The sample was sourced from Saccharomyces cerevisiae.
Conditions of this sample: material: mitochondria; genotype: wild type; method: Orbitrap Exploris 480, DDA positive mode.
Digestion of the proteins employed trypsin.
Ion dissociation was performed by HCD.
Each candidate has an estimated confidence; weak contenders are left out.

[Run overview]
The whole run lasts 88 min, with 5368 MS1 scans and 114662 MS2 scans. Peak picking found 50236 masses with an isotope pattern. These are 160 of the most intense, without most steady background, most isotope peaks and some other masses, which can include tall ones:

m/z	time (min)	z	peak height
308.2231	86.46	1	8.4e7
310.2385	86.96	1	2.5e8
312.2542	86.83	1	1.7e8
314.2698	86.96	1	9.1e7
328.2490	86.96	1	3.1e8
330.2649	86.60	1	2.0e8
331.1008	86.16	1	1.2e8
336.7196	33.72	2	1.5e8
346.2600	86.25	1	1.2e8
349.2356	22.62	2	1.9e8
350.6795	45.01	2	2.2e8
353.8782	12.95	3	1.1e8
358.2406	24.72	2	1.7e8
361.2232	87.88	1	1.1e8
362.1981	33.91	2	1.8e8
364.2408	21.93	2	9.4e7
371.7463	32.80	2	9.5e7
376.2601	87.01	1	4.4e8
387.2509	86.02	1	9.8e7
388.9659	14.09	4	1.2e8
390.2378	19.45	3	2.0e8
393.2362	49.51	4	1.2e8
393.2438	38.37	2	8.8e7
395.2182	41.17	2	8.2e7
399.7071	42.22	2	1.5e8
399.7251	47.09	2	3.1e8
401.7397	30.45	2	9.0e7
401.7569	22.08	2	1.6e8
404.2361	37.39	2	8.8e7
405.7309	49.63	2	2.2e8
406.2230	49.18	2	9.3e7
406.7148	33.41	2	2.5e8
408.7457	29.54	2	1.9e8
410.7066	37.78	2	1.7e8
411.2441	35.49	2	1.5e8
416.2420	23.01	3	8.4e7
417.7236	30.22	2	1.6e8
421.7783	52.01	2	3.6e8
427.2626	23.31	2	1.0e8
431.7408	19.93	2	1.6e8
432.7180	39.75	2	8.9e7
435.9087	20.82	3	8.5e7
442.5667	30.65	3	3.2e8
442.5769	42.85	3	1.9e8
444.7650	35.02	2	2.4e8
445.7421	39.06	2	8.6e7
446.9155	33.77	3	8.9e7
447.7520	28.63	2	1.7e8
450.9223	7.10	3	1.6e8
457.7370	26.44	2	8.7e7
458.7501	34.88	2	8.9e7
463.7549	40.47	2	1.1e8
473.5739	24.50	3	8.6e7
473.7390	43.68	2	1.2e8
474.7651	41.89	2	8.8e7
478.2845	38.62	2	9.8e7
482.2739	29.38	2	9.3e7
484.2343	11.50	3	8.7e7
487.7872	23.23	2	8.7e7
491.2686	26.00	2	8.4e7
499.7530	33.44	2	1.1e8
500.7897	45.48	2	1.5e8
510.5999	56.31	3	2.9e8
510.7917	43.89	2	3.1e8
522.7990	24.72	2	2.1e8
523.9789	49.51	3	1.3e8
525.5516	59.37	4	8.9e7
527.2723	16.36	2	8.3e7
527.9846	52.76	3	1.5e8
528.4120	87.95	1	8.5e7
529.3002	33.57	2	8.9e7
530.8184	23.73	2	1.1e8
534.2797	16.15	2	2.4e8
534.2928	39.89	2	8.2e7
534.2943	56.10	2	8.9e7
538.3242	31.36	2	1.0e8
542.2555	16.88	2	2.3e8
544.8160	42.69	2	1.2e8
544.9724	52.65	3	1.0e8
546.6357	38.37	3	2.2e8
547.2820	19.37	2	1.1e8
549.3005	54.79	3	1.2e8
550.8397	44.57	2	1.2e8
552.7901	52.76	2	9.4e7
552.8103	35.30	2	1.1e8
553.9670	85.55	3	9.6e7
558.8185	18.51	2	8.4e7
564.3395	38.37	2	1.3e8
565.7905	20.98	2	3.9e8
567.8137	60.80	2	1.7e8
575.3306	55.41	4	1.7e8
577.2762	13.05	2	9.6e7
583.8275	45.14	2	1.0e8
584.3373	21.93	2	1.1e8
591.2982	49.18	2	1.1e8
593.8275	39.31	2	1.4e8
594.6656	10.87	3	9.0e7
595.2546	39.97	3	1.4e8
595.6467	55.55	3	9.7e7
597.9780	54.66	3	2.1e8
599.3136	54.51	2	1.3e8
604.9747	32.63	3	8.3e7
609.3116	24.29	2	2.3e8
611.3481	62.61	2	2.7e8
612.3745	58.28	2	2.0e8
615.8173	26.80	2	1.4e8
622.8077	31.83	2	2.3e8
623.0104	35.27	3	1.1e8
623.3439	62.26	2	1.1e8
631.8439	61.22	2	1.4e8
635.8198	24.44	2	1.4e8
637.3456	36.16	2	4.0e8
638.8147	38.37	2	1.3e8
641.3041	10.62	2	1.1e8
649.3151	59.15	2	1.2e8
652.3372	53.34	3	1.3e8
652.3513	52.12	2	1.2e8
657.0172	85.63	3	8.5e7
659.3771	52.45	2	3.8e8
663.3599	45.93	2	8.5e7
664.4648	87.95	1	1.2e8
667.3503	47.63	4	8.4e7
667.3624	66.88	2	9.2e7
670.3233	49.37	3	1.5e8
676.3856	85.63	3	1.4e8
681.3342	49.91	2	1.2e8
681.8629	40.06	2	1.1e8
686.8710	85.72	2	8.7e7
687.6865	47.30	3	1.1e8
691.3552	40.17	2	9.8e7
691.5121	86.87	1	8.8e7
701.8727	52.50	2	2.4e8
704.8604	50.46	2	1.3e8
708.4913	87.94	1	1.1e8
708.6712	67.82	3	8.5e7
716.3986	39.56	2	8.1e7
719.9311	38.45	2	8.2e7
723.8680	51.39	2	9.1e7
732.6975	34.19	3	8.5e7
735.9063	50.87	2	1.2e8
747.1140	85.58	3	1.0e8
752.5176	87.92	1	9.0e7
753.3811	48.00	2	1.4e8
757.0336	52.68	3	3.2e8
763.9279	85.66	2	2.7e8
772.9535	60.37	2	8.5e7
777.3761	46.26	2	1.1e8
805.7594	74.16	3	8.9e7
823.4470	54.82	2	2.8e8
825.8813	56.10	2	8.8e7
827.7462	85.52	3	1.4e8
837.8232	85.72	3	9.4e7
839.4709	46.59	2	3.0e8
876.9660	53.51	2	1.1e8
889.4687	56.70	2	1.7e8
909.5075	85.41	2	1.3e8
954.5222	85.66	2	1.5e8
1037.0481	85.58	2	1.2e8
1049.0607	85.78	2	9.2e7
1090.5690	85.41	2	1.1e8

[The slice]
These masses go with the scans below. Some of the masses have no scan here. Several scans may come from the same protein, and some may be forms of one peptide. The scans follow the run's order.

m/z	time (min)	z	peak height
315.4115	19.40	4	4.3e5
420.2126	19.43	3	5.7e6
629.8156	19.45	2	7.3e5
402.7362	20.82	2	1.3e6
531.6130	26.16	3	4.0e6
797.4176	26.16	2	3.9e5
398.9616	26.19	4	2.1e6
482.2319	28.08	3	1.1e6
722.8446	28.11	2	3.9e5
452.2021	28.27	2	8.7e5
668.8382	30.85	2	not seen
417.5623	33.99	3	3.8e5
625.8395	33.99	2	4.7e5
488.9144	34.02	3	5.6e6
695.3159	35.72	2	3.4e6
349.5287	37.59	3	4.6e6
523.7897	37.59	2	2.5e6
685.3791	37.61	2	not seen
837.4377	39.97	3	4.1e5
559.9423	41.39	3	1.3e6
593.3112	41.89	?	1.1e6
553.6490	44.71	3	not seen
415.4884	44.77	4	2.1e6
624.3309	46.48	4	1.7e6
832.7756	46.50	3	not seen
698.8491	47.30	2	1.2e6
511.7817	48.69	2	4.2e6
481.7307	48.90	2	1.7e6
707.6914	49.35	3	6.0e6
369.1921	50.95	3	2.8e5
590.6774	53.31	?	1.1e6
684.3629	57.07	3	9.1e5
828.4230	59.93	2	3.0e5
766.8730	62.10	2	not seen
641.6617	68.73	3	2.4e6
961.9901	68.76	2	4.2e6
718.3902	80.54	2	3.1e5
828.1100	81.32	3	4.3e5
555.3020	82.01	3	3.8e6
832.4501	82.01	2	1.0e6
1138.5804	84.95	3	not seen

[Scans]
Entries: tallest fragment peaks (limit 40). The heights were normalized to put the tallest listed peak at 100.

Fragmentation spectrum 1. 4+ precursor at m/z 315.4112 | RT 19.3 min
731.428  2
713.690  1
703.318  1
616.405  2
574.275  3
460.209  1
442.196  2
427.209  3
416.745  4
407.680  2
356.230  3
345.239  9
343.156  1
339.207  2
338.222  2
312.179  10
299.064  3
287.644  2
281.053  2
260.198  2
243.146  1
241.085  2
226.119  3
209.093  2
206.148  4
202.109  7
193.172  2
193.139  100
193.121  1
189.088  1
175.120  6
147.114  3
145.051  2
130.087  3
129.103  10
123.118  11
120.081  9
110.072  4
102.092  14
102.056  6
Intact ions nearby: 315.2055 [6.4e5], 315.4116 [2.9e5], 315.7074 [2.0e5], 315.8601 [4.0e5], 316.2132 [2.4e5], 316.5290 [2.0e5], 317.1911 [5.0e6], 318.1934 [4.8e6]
Annotation:
mz,ion
175.12,y1
312.18,y2
427.21,y3
574.28,y4
287.64,y4^2
703.32,y5
243.15,b2
356.23,b3
343.16,y5-H2O^2
407.68,y6-H2O^2
226.12,b2-NH3
338.22,b3-H2O
339.21,b3-NH3
102.06,imm E
110.07,imm H
120.08,imm F
Candidate peptides:
  KNLAEEFDHR [0.99]
From: Mitochondrial import inner membrane translocase subunit TIM50 (TIM50, Q02776)

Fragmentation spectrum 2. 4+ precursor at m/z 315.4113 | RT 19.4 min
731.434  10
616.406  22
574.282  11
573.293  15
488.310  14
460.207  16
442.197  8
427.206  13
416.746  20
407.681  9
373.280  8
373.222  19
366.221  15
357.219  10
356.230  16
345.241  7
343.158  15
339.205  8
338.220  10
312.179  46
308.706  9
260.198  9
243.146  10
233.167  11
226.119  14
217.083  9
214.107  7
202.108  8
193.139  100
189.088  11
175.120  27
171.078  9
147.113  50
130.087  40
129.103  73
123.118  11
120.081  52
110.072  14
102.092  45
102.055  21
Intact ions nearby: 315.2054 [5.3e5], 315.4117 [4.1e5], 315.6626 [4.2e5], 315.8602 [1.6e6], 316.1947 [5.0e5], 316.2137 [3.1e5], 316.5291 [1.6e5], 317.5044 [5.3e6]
Same precursor as scan 1 and at about the same time. The peaks in common include that scan's b2, b3, y1, y2 and y3.
Annotation:
mz,ion
175.12,y1
312.18,y2
427.21,y3
214.11,y3^2
243.15,b2
356.23,b3
343.16,y5-H2O^2
407.68,y6-H2O^2
226.12,b2-NH3
338.22,b3-H2O
339.21,b3-NH3
102.06,imm E
110.07,imm H
120.08,imm F
Candidate peptides:
  KNLAEEFDHR [0.99]
From: Mitochondrial import inner membrane translocase subunit TIM50 (TIM50, Q02776)

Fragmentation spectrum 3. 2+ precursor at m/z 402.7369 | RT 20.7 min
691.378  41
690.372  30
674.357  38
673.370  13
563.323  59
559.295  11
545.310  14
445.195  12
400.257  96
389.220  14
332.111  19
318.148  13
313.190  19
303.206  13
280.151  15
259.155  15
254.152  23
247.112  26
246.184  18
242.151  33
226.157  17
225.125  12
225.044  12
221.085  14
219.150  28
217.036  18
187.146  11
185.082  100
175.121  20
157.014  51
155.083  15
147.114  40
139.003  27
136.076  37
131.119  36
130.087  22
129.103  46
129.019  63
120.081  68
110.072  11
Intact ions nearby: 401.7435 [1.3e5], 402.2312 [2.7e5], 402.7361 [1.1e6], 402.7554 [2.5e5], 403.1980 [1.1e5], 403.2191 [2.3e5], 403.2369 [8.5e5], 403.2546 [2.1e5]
Annotation:
mz,ion
147.11,y1
246.18,y2
303.21,y3
400.26,y4
563.32,y5
691.38,y6
242.15,b2
559.30,b5
129.10,y1-H2O
130.09,y1-NH3
674.36,y6-NH3
225.13,b2-NH3
254.15,int(PGV)
318.15,int(YPG)
136.08,imm Y
Candidate peptides:
  IQYPGVK [0.99]
From: Atypical kinase COQ8, mitochondrial (COQ8, P27697)

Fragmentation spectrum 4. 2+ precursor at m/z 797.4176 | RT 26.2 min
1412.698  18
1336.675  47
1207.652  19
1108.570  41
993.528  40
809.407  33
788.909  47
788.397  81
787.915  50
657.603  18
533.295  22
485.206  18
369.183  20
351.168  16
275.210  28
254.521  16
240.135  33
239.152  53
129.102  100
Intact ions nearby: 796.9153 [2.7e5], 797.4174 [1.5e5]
Annotation:
mz,ion
275.21,y2
533.30,y4
809.41,y6
993.53,y8
1108.57,y9
1336.68,y11
129.10,y1-H2O
239.15,b2-H2O
240.14,b2-NH3
369.18,b3-NH3
787.92,p-H2O^2
788.40,p-NH3^2
Candidate peptides:
  QKEVDALFEEEKK picked at isotope +1 [0.99]
From: Mitochondrial import inner membrane translocase subunit TIM50 (TIM50, Q02776)

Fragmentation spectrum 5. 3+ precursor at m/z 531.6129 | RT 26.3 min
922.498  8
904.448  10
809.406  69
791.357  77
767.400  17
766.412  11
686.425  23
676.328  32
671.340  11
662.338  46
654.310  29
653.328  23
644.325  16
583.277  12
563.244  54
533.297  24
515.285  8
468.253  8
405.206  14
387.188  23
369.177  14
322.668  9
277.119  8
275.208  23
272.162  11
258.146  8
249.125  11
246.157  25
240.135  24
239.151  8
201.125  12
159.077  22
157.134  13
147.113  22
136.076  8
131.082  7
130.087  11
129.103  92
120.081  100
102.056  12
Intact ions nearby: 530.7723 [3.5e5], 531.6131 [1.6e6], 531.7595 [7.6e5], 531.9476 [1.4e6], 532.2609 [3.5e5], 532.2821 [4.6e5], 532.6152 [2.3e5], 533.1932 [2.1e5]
Annotation:
mz,ion
147.11,y1
275.21,y2
533.30,y4
662.34,y5
809.41,y6
405.21,y6^2
922.50,y7
671.34,b6
129.10,y1-H2O
130.09,y1-NH3
515.29,y4-H2O
258.15,y4-H2O^2
644.33,y5-H2O
322.67,y5-H2O^2
239.15,b2-H2O
240.14,b2-NH3
369.18,b3-NH3
468.25,b4-NH3
583.28,b5-NH3
653.33,b6-H2O
654.31,b6-NH3
766.41,b7-H2O
767.40,b7-NH3
249.13,int(FE-CO)
277.12,int(FE)
387.19,int(EEK)
102.06,imm E
120.08,imm F
Candidate peptides:
  QKEVDALFEEEKK [0.99]
From: Mitochondrial import inner membrane translocase subunit TIM50 (TIM50, Q02776)

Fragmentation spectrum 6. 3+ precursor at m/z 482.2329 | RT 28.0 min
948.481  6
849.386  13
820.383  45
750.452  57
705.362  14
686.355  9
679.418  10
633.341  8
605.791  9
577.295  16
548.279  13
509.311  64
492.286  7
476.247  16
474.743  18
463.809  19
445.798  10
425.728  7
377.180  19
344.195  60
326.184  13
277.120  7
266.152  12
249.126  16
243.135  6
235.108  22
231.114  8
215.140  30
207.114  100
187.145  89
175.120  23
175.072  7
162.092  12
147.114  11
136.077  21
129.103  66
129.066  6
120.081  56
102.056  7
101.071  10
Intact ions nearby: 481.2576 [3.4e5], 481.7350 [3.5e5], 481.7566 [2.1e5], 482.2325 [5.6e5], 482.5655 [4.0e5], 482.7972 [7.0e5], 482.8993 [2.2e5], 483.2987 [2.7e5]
Annotation:
mz,ion
175.12,y1
377.18,y3
476.25,y4
577.30,y5
705.36,y6
820.38,y7
948.48,y8
474.74,y8^2
548.28,y9^2
605.79,y10^2
235.11,b2
207.11,a2
101.07,imm Q
120.08,imm F
Candidate peptides:
  SFDFKDQTVSDR [0.99]
From: Atypical kinase COQ8, mitochondrial (COQ8, P27697)

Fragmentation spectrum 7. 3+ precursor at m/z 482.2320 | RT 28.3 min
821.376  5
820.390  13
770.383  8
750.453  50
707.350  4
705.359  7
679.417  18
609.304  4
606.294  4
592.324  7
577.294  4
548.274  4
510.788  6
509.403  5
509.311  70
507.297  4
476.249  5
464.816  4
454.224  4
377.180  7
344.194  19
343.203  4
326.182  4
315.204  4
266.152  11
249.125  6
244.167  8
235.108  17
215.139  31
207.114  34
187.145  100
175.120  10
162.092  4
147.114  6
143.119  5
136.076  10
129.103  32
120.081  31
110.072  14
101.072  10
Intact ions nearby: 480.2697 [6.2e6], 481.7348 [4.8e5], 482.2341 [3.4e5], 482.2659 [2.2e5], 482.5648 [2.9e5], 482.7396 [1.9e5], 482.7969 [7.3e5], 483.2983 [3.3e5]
Same precursor as scan 6 and at about the same time. Shared peaks include scan 6's b2, y1, y3, y4, y5, y6, y7 and y9^2.
Annotation:
mz,ion
175.12,y1
377.18,y3
476.25,y4
577.29,y5
705.36,y6
820.39,y7
548.27,y9^2
235.11,b2
207.11,a2
101.07,imm Q
120.08,imm F
Candidate peptides:
  SFDFKDQTVSDR [0.99]
From: Atypical kinase COQ8, mitochondrial (COQ8, P27697)

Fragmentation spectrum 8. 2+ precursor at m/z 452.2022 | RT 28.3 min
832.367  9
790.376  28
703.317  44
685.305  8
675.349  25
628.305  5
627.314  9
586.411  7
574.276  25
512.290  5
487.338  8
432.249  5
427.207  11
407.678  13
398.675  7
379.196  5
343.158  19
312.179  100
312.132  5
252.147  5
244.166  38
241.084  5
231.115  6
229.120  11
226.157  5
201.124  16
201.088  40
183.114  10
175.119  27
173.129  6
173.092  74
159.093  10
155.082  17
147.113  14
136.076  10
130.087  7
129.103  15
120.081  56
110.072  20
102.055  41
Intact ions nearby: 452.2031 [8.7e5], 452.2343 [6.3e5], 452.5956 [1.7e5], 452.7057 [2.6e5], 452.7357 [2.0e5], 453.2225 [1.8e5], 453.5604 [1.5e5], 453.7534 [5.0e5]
Against scan 1, the neutral mass is about 355.23 Da lighter. Shared peaks include scan 1's y1, y2, y3, y4 and y5.
Annotation:
mz,ion
175.12,y1
312.18,y2
427.21,y3
574.28,y4
703.32,y5
832.37,y6
201.09,b2
685.31,y5-H2O
343.16,y5-H2O^2
407.68,y6-H2O^2
173.09,a2
102.06,imm E
110.07,imm H
120.08,imm F
Candidate peptides:
  AEEFDHR [0.99]
From: Mitochondrial import inner membrane translocase subunit TIM50 (TIM50, Q02776)

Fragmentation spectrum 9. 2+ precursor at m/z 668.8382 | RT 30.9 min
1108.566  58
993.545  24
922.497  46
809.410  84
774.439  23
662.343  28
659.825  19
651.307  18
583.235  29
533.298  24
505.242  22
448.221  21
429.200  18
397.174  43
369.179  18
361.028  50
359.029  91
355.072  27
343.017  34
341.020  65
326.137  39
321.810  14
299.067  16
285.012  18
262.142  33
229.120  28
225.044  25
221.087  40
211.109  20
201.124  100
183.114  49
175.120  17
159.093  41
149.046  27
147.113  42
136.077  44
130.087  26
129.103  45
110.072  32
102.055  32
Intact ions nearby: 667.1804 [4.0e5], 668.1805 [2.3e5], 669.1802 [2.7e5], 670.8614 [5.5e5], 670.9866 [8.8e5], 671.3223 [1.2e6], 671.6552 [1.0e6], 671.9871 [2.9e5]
Against scan 5, this peptide measures about 256.16 Da lighter. Shared peaks include that scan's y1, y4, y5, y6 and y7.
Annotation:
mz,ion
147.11,y1
533.30,y4
662.34,y5
809.41,y6
922.50,y7
1108.57,y9
229.12,b2
129.10,y1-H2O
130.09,y1-NH3
211.11,b2-H2O
326.14,b3-H2O
397.17,b4-H2O
102.06,a1
201.12,a2
Candidate peptides:
  EVDALFEEEKK [0.99]
From: Mitochondrial import inner membrane translocase subunit TIM50 (TIM50, Q02776)

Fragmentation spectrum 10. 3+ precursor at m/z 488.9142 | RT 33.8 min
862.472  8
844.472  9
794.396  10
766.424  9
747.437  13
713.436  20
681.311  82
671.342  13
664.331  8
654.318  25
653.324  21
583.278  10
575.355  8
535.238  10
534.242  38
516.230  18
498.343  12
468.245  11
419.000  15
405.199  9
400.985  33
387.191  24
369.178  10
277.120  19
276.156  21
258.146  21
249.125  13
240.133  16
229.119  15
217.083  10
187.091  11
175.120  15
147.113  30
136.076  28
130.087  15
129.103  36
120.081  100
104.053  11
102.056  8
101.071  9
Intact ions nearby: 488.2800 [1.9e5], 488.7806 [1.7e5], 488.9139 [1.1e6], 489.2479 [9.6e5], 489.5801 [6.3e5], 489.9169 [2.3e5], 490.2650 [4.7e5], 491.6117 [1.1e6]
Against scan 5, this peptide measures about 128.10 Da lighter. Shared peaks include that scan's b6 and y1. Moved by the same mass: that scan's y4 to 405.20 (y3 here), y5 to 534.24 (y4 here), y6 to 681.31 (y5 here), y7 to 794.40 (y6 here).
Annotation:
mz,ion
147.11,y1
276.16,y2
405.20,y3
534.24,y4
681.31,y5
794.40,y6
671.34,b6
129.10,y1-H2O
130.09,y1-NH3
258.15,y2-H2O
387.19,y3-H2O
516.23,y4-H2O
240.13,b2-NH3
369.18,b3-NH3
468.25,b4-NH3
583.28,b5-NH3
653.32,b6-H2O
654.32,b6-NH3
101.07,a1
229.12,int(EV)
249.13,int(FE-CO)
277.12,int(FE)
102.06,imm E
120.08,imm F
Candidate peptides:
  QKEVDALFEEEK [0.99]
From: Mitochondrial import inner membrane translocase subunit TIM50 (TIM50, Q02776)

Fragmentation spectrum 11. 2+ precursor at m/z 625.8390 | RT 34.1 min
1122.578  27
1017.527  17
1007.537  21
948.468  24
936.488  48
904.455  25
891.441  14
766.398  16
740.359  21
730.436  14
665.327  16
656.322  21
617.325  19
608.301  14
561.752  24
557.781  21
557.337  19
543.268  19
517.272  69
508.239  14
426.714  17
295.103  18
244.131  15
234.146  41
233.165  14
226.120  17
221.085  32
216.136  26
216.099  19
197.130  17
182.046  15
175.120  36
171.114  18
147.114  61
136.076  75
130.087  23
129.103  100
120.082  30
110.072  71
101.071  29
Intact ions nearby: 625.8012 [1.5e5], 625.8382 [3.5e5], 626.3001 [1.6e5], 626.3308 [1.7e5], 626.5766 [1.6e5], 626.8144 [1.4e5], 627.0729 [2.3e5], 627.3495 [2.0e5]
Annotation:
mz,ion
147.11,y1
234.15,y2
1007.54,y9
1122.58,y10
244.13,b2
904.46,b8
1017.53,b9
129.10,y1-H2O
130.09,y1-NH3
226.12,b2-H2O
216.14,a2
617.33,p-NH3^2
Candidate peptides:
  KDLESLSMISK [0.99]
From: Exoribonuclease II, mitochondrial (DSS1, P39112)

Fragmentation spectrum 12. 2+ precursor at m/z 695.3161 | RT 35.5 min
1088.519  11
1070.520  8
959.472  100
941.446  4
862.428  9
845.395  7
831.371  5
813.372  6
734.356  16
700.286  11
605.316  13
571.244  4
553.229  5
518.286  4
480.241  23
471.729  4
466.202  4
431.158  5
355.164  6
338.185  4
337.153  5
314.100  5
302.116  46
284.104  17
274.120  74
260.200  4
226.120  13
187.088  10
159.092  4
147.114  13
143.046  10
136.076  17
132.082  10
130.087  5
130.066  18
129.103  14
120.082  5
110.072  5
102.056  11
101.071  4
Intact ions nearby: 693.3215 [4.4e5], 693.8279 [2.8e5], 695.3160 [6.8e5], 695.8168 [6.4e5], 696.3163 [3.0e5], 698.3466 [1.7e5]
Annotation:
mz,ion
147.11,y1
260.20,y2
518.29,y4
605.32,y5
734.36,y6
862.43,y7
959.47,y8
480.24,y8^2
1088.52,y9
302.12,b2
431.16,b3
129.10,y1-H2O
130.09,y1-NH3
845.40,y7-NH3
471.73,y8-NH3^2
1070.52,y9-H2O
284.10,b2-H2O
274.12,a2
226.12,int(PQ)
337.15,int(EPQ-H2O)
355.16,int(EPQ)
571.24,int(PQESE)
700.29,int(PQESEE)
101.07,imm Q
102.06,imm E
159.09,imm W
Candidate peptides:
  DWEPQESEELK [0.99]
From: Mitochondrial import inner membrane translocase subunit TIM50 (TIM50, Q02776)

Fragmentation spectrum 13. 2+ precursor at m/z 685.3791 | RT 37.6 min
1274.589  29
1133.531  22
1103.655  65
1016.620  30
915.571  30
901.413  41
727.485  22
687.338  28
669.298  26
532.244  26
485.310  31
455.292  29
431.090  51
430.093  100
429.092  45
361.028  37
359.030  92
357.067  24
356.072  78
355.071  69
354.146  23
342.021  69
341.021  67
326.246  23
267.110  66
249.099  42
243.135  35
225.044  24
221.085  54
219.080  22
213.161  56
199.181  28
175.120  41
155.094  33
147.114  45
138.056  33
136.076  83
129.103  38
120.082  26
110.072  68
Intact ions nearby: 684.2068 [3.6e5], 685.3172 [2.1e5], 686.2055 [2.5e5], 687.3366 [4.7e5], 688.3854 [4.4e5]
Annotation:
mz,ion
175.12,y1
727.49,y7
915.57,y9
1016.62,y10
1103.66,y11
267.11,b2
354.15,b3
249.10,b2-H2O
326.25,int(LVL)
110.07,imm H
Candidate peptides:
  EHSTSTGIGLVLR [0.90]
From: Sorting assembly machinery 50 kDa subunit (SAM50, P53969)

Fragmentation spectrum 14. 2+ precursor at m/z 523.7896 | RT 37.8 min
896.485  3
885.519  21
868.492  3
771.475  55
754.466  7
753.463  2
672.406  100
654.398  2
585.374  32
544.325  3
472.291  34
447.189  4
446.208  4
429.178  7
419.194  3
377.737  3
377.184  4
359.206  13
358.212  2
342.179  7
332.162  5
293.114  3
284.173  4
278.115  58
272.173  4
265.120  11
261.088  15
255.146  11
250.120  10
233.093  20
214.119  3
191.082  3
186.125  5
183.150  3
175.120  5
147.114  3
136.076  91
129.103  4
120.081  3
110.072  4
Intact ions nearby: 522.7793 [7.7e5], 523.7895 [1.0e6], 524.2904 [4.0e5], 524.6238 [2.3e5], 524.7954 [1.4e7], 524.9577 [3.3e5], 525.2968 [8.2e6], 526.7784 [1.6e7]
Annotation:
mz,ion
147.11,y1
284.17,y2
544.33,y4
754.47,y6
377.74,y6^2
293.11,b2
129.10,y1-H2O
265.12,a2
358.21,int(PLF)
110.07,imm H
120.08,imm F
136.08,imm Y
Candidate peptides:
  YEPLFLHK [0.98]
From: Sorting assembly machinery 50 kDa subunit (SAM50, P53969)

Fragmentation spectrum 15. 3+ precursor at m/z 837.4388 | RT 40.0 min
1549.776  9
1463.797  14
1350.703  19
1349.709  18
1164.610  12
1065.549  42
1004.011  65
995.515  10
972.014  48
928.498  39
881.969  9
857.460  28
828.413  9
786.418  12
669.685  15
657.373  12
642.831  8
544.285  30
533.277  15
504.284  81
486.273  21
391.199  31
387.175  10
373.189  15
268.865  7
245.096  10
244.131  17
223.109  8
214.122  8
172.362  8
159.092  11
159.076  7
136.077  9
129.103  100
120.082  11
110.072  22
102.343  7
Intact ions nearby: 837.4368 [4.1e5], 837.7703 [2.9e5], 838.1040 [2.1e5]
Annotation:
mz,ion
544.29,y5
657.37,y6
786.42,y7
857.46,y8
928.50,y9
1065.55,y10
533.28,y10^2
1164.61,y11
1349.71,y13
881.97,y18^2
1004.01,y20^2
391.20,b3
504.28,b4
972.01,y20-CH4SO^2
245.10,b2-H2O
373.19,b3-H2O
486.27,b4-H2O
244.13,b4-NH3^2
159.08,int(AS)
214.12,int(AAA)
387.18,int(PM[Oxidation]AA)
110.07,imm H
120.08,imm F
1350.70,y13 isotope
Candidate peptides:
  FDKIPM[Oxidation]AAASIGQVHAAELPSGQR [0.90]
From: Atypical kinase COQ8, mitochondrial (COQ8, P27697)

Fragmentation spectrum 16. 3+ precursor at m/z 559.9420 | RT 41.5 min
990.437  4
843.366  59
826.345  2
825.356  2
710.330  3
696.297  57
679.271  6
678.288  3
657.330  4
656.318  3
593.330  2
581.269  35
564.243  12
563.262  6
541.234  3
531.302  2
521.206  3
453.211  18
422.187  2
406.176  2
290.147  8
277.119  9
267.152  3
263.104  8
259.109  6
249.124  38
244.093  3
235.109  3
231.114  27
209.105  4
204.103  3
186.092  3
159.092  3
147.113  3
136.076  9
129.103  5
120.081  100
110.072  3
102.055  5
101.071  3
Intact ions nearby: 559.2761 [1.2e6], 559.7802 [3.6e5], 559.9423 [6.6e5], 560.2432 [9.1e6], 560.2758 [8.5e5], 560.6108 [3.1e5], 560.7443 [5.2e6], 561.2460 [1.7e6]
Annotation: -
Candidate peptides: not identified

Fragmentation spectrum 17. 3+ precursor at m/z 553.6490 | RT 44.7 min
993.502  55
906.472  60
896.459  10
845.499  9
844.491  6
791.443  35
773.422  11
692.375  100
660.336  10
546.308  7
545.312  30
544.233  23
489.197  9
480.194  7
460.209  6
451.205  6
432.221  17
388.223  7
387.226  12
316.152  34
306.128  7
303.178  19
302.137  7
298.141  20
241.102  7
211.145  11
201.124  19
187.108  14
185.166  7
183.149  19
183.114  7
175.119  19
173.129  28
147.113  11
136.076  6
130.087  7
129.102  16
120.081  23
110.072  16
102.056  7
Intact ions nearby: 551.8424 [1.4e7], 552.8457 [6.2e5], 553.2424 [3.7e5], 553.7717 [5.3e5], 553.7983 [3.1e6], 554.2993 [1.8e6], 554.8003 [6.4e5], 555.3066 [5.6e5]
Annotation:
mz,ion
175.12,y1
110.07,imm H
120.08,imm F
Candidate peptides:
  RFPDLINHLQIHR [0.60]
From: Exoribonuclease II, mitochondrial (DSS1, P39112), if the peptide is right
Probable second peptide in the scan: LSDVFLEQR (2+, m/z 553.80): b2 201.12, y2 303.18, b3 316.15, y3 432.22, y5 692.38, y6 791.44, y7 906.47, y8 993.50

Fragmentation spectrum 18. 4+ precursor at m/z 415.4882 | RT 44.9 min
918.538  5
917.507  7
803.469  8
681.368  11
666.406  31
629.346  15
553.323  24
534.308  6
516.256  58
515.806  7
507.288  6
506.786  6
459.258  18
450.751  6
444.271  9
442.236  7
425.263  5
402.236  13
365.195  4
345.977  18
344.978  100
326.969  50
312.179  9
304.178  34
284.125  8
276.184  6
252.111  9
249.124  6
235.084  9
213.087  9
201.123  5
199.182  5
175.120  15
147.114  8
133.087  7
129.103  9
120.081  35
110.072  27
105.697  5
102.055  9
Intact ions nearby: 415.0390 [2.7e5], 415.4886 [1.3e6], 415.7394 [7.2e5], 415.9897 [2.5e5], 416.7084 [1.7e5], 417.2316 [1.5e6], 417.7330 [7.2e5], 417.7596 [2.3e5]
Annotation:
mz,ion
175.12,y1
312.18,y2
425.26,y3
553.32,y4
666.41,y5
803.47,y6
402.24,y6^2
917.51,y7
459.26,y7^2
515.81,y8^2
304.18,b2
516.26,b4
629.35,b5
507.29,y8-NH3^2
276.18,a2
213.09,int(PD)
252.11,int(NH)
365.20,int(INH)
110.07,imm H
120.08,imm F
Candidate peptides:
  RFPDLINHLQIHR [0.99]
From: Exoribonuclease II, mitochondrial (DSS1, P39112)

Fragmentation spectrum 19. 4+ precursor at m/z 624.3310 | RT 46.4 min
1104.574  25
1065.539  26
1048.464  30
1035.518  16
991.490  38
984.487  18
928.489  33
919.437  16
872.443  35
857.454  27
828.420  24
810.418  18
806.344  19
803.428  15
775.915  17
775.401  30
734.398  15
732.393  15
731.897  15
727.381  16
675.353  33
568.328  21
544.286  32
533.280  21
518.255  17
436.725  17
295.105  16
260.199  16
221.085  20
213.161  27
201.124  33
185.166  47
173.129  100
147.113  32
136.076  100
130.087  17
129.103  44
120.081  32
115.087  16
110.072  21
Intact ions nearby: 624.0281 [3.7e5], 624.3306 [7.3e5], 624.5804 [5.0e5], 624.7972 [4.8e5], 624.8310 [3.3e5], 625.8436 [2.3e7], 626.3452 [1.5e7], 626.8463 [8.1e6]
Relative to scan 15, the neutral mass is about 16.00 Da lighter. Recurring here: scan 15's y5, y8, y9, y10 and y10^2.
Annotation:
mz,ion
544.29,y5
857.45,y8
928.49,y9
1065.54,y10
533.28,y10^2
675.35,y13^2
731.90,y14^2
775.40,y15^2
803.43,b7
810.42,b16-H2O^2
110.07,imm H
120.08,imm F
732.39,y14^2 isotope
Candidate peptides:
  FDKIPMAAASIGQVHAAELPSGQR [0.90]
From: Atypical kinase COQ8, mitochondrial (COQ8, P27697)

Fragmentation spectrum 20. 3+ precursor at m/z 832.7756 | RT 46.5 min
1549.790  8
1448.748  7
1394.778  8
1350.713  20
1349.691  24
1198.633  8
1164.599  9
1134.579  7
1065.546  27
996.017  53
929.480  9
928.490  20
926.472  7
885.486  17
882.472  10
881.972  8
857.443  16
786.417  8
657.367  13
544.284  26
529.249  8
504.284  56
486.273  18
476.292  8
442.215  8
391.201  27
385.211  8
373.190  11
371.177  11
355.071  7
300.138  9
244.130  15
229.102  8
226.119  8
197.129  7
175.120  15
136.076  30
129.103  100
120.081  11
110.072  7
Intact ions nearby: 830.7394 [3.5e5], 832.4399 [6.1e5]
Annotation:
mz,ion
175.12,y1
544.28,y5
657.37,y6
786.42,y7
857.44,y8
928.49,y9
1065.55,y10
1164.60,y11
1349.69,y13
1549.79,y15
881.97,y18^2
996.02,y20^2
391.20,b3
504.28,b4
373.19,b3-H2O
486.27,b4-H2O
244.13,b4-NH3^2
229.10,int(PM)
300.14,int(PMA)
371.18,int(PMAA)
385.21,int(AAEL)
442.22,int(PMAAA)
529.25,int(PMAAAS)
110.07,imm H
120.08,imm F
882.47,y18^2 isotope
Candidate peptides:
  FDKIPMAAASIGQVHAAELPSGQR picked at isotope +2 [0.99]
From: Atypical kinase COQ8, mitochondrial (COQ8, P27697)

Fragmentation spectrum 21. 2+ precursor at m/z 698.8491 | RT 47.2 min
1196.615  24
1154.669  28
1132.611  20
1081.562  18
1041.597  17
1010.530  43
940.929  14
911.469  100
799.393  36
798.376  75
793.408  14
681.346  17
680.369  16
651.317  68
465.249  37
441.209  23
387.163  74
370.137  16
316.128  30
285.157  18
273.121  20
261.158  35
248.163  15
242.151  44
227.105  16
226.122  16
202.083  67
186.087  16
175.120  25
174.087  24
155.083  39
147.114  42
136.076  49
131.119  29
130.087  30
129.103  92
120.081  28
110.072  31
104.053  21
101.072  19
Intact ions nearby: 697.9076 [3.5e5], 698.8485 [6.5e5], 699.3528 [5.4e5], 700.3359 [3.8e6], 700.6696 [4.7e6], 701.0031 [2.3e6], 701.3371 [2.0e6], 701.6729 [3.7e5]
Annotation:
mz,ion
147.11,y1
261.16,y2
465.25,y4
651.32,y6
798.38,y7
911.47,y8
1010.53,y9
202.08,b2
316.13,b3
387.16,b4
129.10,y1-H2O
130.09,y1-NH3
370.14,b4-NH3
174.09,a2
186.09,int(NA)
273.12,int(SNA)
285.16,int(NAV)
120.08,imm F
Candidate peptides:
  NSNAVIFGEGFNK [0.99]
From: Exoribonuclease II, mitochondrial (DSS1, P39112)

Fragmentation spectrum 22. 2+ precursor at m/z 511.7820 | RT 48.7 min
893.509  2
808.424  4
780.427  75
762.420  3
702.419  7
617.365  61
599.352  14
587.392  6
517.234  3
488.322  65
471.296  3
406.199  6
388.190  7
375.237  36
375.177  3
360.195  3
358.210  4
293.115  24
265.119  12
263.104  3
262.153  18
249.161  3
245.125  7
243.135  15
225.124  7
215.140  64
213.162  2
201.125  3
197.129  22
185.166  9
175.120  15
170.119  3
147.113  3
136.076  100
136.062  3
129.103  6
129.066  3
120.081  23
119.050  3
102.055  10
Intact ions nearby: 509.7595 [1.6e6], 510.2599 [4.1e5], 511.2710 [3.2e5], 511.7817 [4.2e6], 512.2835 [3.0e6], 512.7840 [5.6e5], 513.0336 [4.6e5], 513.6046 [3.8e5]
Annotation:
mz,ion
175.12,y1
262.15,y2
375.24,y3
488.32,y4
617.37,y5
780.43,y6
893.51,y7
243.14,b2
406.20,b3
245.13,y2-NH3
358.21,y3-NH3
471.30,y4-NH3
599.35,y5-H2O
762.42,y6-H2O
225.12,b2-H2O
388.19,b3-H2O
517.23,b4-H2O
102.06,a1
215.14,a2
201.13,int(LS)
265.12,int(YE-CO)
293.12,int(YE)
136.08,imm Y
Candidate peptides:
  ELYEILSR [0.99]
From: Atypical kinase COQ8, mitochondrial (COQ8, P27697)

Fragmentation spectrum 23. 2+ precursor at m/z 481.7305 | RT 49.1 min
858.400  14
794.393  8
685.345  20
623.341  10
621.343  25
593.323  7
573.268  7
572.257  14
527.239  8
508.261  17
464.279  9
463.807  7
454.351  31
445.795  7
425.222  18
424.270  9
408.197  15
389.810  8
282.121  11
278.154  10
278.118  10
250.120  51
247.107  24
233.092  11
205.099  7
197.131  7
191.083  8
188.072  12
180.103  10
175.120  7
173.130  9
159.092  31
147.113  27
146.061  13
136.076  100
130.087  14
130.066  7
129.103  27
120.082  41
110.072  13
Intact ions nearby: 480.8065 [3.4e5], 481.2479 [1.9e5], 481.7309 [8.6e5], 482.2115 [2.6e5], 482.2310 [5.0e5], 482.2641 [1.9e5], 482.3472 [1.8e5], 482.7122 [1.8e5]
Annotation:
mz,ion
147.11,y1
278.15,y2
425.22,y3
572.26,y4
685.35,y5
278.12,b2
129.10,y1-H2O
130.09,y1-NH3
408.20,y3-NH3
508.26,y4-CH4SO
621.34,y5-CH4SO
250.12,a2
120.08,imm F
136.08,imm Y
Candidate peptides:
  NYLM[Oxidation]FMK [0.99]
From: Mitochondrial import inner membrane translocase subunit TIM50 (TIM50, Q02776)

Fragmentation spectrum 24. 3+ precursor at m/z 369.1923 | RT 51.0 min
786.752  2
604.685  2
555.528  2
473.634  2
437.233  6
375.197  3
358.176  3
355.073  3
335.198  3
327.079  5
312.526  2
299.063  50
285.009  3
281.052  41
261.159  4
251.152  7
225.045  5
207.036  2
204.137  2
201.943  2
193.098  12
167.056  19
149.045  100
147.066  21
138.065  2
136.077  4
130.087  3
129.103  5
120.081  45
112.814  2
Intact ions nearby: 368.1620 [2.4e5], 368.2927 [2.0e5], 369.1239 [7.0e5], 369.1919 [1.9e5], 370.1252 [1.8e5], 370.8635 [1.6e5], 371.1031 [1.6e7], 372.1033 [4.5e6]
Annotation:
mz,ion
204.14,y2
261.16,y3
375.20,y4
251.15,b2
437.23,b3
129.10,y1-H2O
130.09,y1-NH3
358.18,y4-NH3
120.08,imm F
Candidate peptides:
  LHWFFNGGK [0.99]
From: Sorting assembly machinery 50 kDa subunit (SAM50, P53969)

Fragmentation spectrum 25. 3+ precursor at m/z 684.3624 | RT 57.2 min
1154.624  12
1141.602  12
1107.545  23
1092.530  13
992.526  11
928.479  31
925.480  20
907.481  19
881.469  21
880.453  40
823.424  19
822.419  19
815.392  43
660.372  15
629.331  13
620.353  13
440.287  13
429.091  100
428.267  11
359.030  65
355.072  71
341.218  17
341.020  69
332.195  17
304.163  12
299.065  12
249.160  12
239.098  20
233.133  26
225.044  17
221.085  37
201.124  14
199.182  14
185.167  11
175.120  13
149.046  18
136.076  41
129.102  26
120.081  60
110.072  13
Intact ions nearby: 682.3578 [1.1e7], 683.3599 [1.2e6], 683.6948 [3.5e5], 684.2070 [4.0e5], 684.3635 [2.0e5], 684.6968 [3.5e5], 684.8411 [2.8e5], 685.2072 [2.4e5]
Annotation:
mz,ion
332.20,y4
660.37,y7
823.42,y8
880.45,y9
925.48,b9
129.10,y1-H2O
822.42,y17-NH3^2
907.48,b9-H2O
120.08,imm F
136.08,imm Y
Candidate peptides:
  KVYTGFGATFVGYSLQGAGK [0.90]
From: Mitochondrial phosphate carrier protein 2 (PIC2, P40035)

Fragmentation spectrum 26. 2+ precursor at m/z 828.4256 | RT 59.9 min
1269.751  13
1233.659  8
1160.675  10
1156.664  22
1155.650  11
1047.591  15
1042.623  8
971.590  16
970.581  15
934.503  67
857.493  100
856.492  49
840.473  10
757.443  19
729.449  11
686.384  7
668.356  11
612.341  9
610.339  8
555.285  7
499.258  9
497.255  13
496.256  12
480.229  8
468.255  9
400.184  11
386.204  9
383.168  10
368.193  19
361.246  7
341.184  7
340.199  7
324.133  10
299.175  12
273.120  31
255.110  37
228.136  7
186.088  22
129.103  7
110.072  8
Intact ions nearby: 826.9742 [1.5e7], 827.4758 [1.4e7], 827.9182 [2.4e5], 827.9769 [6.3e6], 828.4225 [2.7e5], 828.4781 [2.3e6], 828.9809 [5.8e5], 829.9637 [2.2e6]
Annotation:
mz,ion
1233.66,y11
324.13,b3
110.07,imm H
Candidate peptides:
  DAHVDSVLTLGEPFR [0.60]
From: Atypical kinase COQ8, mitochondrial (COQ8, P27697), if the peptide is right

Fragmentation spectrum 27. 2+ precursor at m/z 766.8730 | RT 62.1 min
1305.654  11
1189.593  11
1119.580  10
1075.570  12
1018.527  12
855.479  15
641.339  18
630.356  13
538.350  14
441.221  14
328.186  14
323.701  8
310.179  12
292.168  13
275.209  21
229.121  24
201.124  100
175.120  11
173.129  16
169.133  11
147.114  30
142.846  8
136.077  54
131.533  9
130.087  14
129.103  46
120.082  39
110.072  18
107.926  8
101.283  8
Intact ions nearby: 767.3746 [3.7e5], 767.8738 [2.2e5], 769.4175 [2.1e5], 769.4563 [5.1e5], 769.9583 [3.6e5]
Annotation:
mz,ion
147.11,y1
310.18,y2
441.22,y3
641.34,y5
855.48,y7
1018.53,y8
1075.57,y9
1189.59,y10
229.12,b2
129.10,y1-H2O
130.09,y1-NH3
292.17,y2-H2O
201.12,a2
136.08,imm Y
Candidate peptides:
  DIDNGYTLSLMYK [0.99]
From: Mitochondrial import inner membrane translocase subunit TIM50 (TIM50, Q02776)

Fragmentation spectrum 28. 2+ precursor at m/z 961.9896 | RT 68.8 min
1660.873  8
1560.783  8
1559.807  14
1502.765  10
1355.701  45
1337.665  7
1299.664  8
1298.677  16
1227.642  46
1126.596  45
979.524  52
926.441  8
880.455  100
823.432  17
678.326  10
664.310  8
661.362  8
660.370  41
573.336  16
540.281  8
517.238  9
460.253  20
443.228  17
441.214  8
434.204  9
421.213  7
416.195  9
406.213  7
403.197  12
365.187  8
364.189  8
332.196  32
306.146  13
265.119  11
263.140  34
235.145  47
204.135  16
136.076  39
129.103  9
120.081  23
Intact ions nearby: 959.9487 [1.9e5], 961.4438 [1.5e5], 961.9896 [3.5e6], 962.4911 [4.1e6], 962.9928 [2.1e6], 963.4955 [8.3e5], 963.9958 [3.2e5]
Against scan 25, this peptide measures about 128.10 Da lighter. Recurring here: that scan's y4, y7, y8 and y9.
Annotation:
mz,ion
204.14,y2
332.20,y4
460.25,y5
573.34,y6
660.37,y7
823.43,y8
880.46,y9
979.52,y10
1126.60,y11
1227.64,y12
1298.68,y13
1355.70,y14
1502.77,y15
263.14,b2
364.19,b3
421.21,b4
129.10,y1-H2O
443.23,y5-NH3
403.20,b4-H2O
678.33,b7-H2O
926.44,b9-H2O
235.15,a2
265.12,int(YT)
306.15,int(TGF)
120.08,imm F
136.08,imm Y
Candidate peptides:
  VYTGFGATFVGYSLQGAGK [0.99]
From: Mitochondrial phosphate carrier protein 2 (PIC2, P40035)

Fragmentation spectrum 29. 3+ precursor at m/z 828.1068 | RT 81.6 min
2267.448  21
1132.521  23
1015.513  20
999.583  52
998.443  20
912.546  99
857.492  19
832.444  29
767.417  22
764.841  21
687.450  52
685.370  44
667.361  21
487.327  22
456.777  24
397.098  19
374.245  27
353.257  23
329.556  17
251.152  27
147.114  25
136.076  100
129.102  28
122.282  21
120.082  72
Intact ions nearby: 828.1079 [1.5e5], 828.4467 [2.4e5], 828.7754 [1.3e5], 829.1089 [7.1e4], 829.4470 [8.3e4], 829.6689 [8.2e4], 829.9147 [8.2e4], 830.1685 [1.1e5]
Annotation:
mz,ion
147.11,y1
374.25,y3
487.33,y4
687.45,y6
912.55,y8
456.78,y8^2
999.58,y9
251.15,b2
685.37,b6
832.44,b7
129.10,y1-H2O
667.36,b6-H2O
1015.51,b9-H2O
120.08,imm F
136.08,imm Y
Candidate peptides:
  IHSSFLFNSYSSLSPQSILNLK [0.90]
From: Sorting assembly machinery 50 kDa subunit (SAM50, P53969)

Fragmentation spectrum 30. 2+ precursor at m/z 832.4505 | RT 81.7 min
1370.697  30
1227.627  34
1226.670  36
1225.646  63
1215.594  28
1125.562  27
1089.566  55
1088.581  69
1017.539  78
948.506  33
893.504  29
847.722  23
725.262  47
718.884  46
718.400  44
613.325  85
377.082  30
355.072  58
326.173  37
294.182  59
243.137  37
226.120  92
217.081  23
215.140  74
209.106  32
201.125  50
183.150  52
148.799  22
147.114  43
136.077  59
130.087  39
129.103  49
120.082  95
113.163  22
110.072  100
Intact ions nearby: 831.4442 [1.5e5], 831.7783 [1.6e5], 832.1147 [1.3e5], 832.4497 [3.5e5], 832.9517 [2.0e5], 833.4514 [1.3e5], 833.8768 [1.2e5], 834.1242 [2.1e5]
Annotation:
mz,ion
147.11,y1
294.18,y2
1017.54,y8
1088.58,y9
1225.65,y10
613.33,y10^2
718.40,y12^2
326.17,b3
893.50,b8
1370.70,b12
129.10,y1-H2O
130.09,y1-NH3
1125.56,b10-H2O
201.13,a2
209.11,int(HA)
110.07,imm H
120.08,imm F
136.08,imm Y
Candidate peptides:
  LDPIHAFVSYNLFK [0.99]
From: Mitochondrial import inner membrane translocase subunit TIM50 (TIM50, Q02776)

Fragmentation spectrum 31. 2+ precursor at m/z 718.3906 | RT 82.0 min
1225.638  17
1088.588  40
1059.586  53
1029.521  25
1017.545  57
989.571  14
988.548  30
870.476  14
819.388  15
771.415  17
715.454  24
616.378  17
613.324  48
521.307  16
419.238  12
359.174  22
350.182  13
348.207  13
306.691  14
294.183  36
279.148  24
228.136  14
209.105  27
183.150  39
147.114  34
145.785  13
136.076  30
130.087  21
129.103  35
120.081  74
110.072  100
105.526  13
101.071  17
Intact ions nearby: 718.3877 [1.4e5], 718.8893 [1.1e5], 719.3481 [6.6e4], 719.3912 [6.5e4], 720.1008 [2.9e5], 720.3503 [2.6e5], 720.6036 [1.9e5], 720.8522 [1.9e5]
Against scan 30, this peptide measures about 228.12 Da lighter. Shared peaks include scan 30's y1, y2, y8, y9, y10 and y10^2.
Annotation:
mz,ion
147.11,y1
294.18,y2
521.31,y4
771.42,y6
870.48,y7
1017.55,y8
1088.59,y9
1225.64,y10
613.32,y10^2
348.21,b3
419.24,b4
1029.52,b9
129.10,y1-H2O
130.09,y1-NH3
183.15,a2
209.11,int(HA)
228.14,int(NL)
110.07,imm H
120.08,imm F
136.08,imm Y
Candidate peptides:
  PIHAFVSYNLFK [0.99]
From: Mitochondrial import inner membrane translocase subunit TIM50 (TIM50, Q02776)

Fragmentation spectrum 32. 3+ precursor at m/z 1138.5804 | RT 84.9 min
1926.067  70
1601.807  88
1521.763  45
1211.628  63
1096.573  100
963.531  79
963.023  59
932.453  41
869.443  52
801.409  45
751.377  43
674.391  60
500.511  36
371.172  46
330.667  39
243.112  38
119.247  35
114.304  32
Annotation:
mz,ion
1096.57,y10
1521.76,b29^2
Candidate peptides:
  VINDAFGIEEGLM[Oxidation]TTVHSLTATQKTVDGPSHK picked at isotope +1 [0.40]
From: Glyceraldehyde-3-phosphate dehydrogenase 3 (TDH3, P00359), if the peptide is right

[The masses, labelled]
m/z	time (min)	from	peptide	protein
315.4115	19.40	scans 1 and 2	KNLAEEFDHR	TIM50
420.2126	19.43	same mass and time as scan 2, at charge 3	KNLAEEFDHR	TIM50
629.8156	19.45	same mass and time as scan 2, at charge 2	KNLAEEFDHR	TIM50
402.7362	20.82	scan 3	IQYPGVK	COQ8
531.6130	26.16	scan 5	QKEVDALFEEEKK	TIM50
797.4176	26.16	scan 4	QKEVDALFEEEKK picked at isotope +1	TIM50
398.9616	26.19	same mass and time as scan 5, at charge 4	QKEVDALFEEEKK	TIM50
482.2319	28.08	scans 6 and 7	SFDFKDQTVSDR	COQ8
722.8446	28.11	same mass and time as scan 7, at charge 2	SFDFKDQTVSDR	COQ8
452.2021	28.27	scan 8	AEEFDHR	TIM50
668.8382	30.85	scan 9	EVDALFEEEKK	TIM50
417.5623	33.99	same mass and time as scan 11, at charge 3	KDLESLSMISK	DSS1
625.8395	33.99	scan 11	KDLESLSMISK	DSS1
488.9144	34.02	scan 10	QKEVDALFEEEK	TIM50
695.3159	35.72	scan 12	DWEPQESEELK	TIM50
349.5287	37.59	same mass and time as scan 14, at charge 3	YEPLFLHK	SAM50
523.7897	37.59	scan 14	YEPLFLHK	SAM50
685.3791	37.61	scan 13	EHSTSTGIGLVLR	SAM50
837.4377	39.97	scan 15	FDKIPM[Oxidation]AAASIGQVHAAELPSGQR	COQ8
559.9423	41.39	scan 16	unknown	-
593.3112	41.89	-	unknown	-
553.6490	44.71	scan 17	RFPDLINHLQIHR (uncertain)	DSS1, if the peptide is right
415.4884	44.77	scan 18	RFPDLINHLQIHR	DSS1
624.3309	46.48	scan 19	FDKIPMAAASIGQVHAAELPSGQR	COQ8
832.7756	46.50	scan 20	FDKIPMAAASIGQVHAAELPSGQR picked at isotope +2	COQ8
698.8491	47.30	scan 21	NSNAVIFGEGFNK	DSS1
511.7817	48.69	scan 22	ELYEILSR	COQ8
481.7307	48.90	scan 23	NYLM[Oxidation]FMK	TIM50
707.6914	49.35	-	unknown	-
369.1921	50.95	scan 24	LHWFFNGGK	SAM50
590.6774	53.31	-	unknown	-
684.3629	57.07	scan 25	KVYTGFGATFVGYSLQGAGK	PIC2
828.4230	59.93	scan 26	DAHVDSVLTLGEPFR (uncertain)	COQ8, if the peptide is right
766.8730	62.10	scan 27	DIDNGYTLSLMYK	TIM50
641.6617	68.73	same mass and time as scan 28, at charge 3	VYTGFGATFVGYSLQGAGK	PIC2
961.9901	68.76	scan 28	VYTGFGATFVGYSLQGAGK	PIC2
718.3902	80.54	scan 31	PIHAFVSYNLFK	TIM50
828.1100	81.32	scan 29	IHSSFLFNSYSSLSPQSILNLK	SAM50
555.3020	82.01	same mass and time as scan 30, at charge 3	LDPIHAFVSYNLFK	TIM50
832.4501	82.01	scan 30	LDPIHAFVSYNLFK	TIM50
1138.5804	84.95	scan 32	VINDAFGIEEGLM[Oxidation]TTVHSLTATQKTVDGPSHK picked at isotope +1 (only a guess)	TDH3, if the peptide is right

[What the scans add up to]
- Scans 1, 2, 4, 5, 8, 9, 10, 12, 23, 27, 30 and 31: 10 peptides of Mitochondrial import inner membrane translocase subunit TIM50 (TIM50, Q02776). These scans cover residues 134-144, 146-158, 252-265, 349-358, 405-411 and 456-468 of its 476 residues.
- Scans 3, 6, 7, 15, 19, 20 and 22: 4 peptides of Atypical kinase COQ8, mitochondrial (COQ8, P27697). These scans cover residues 150-157, 189-212, 217-223 and 435-446 of its 501 residues. Scan 26 may belong here too.
- Scans 11, 18 and 21: 3 peptides of Exoribonuclease II, mitochondrial (DSS1, P39112). These scans cover residues 683-693, 702-714 and 838-850 of its 969 residues. Scan 17 may belong here too.
- Scans 13, 14, 24 and 29: 4 peptides of Sorting assembly machinery 50 kDa subunit (SAM50, P53969). These scans cover residues 168-189, 216-223, 410-418 and 437-449 of its 484 residues.
- Scans 25 and 28: 2 peptides of Mitochondrial phosphate carrier protein 2 (PIC2, P40035). These scans cover residues 71-90 of its 300 residues.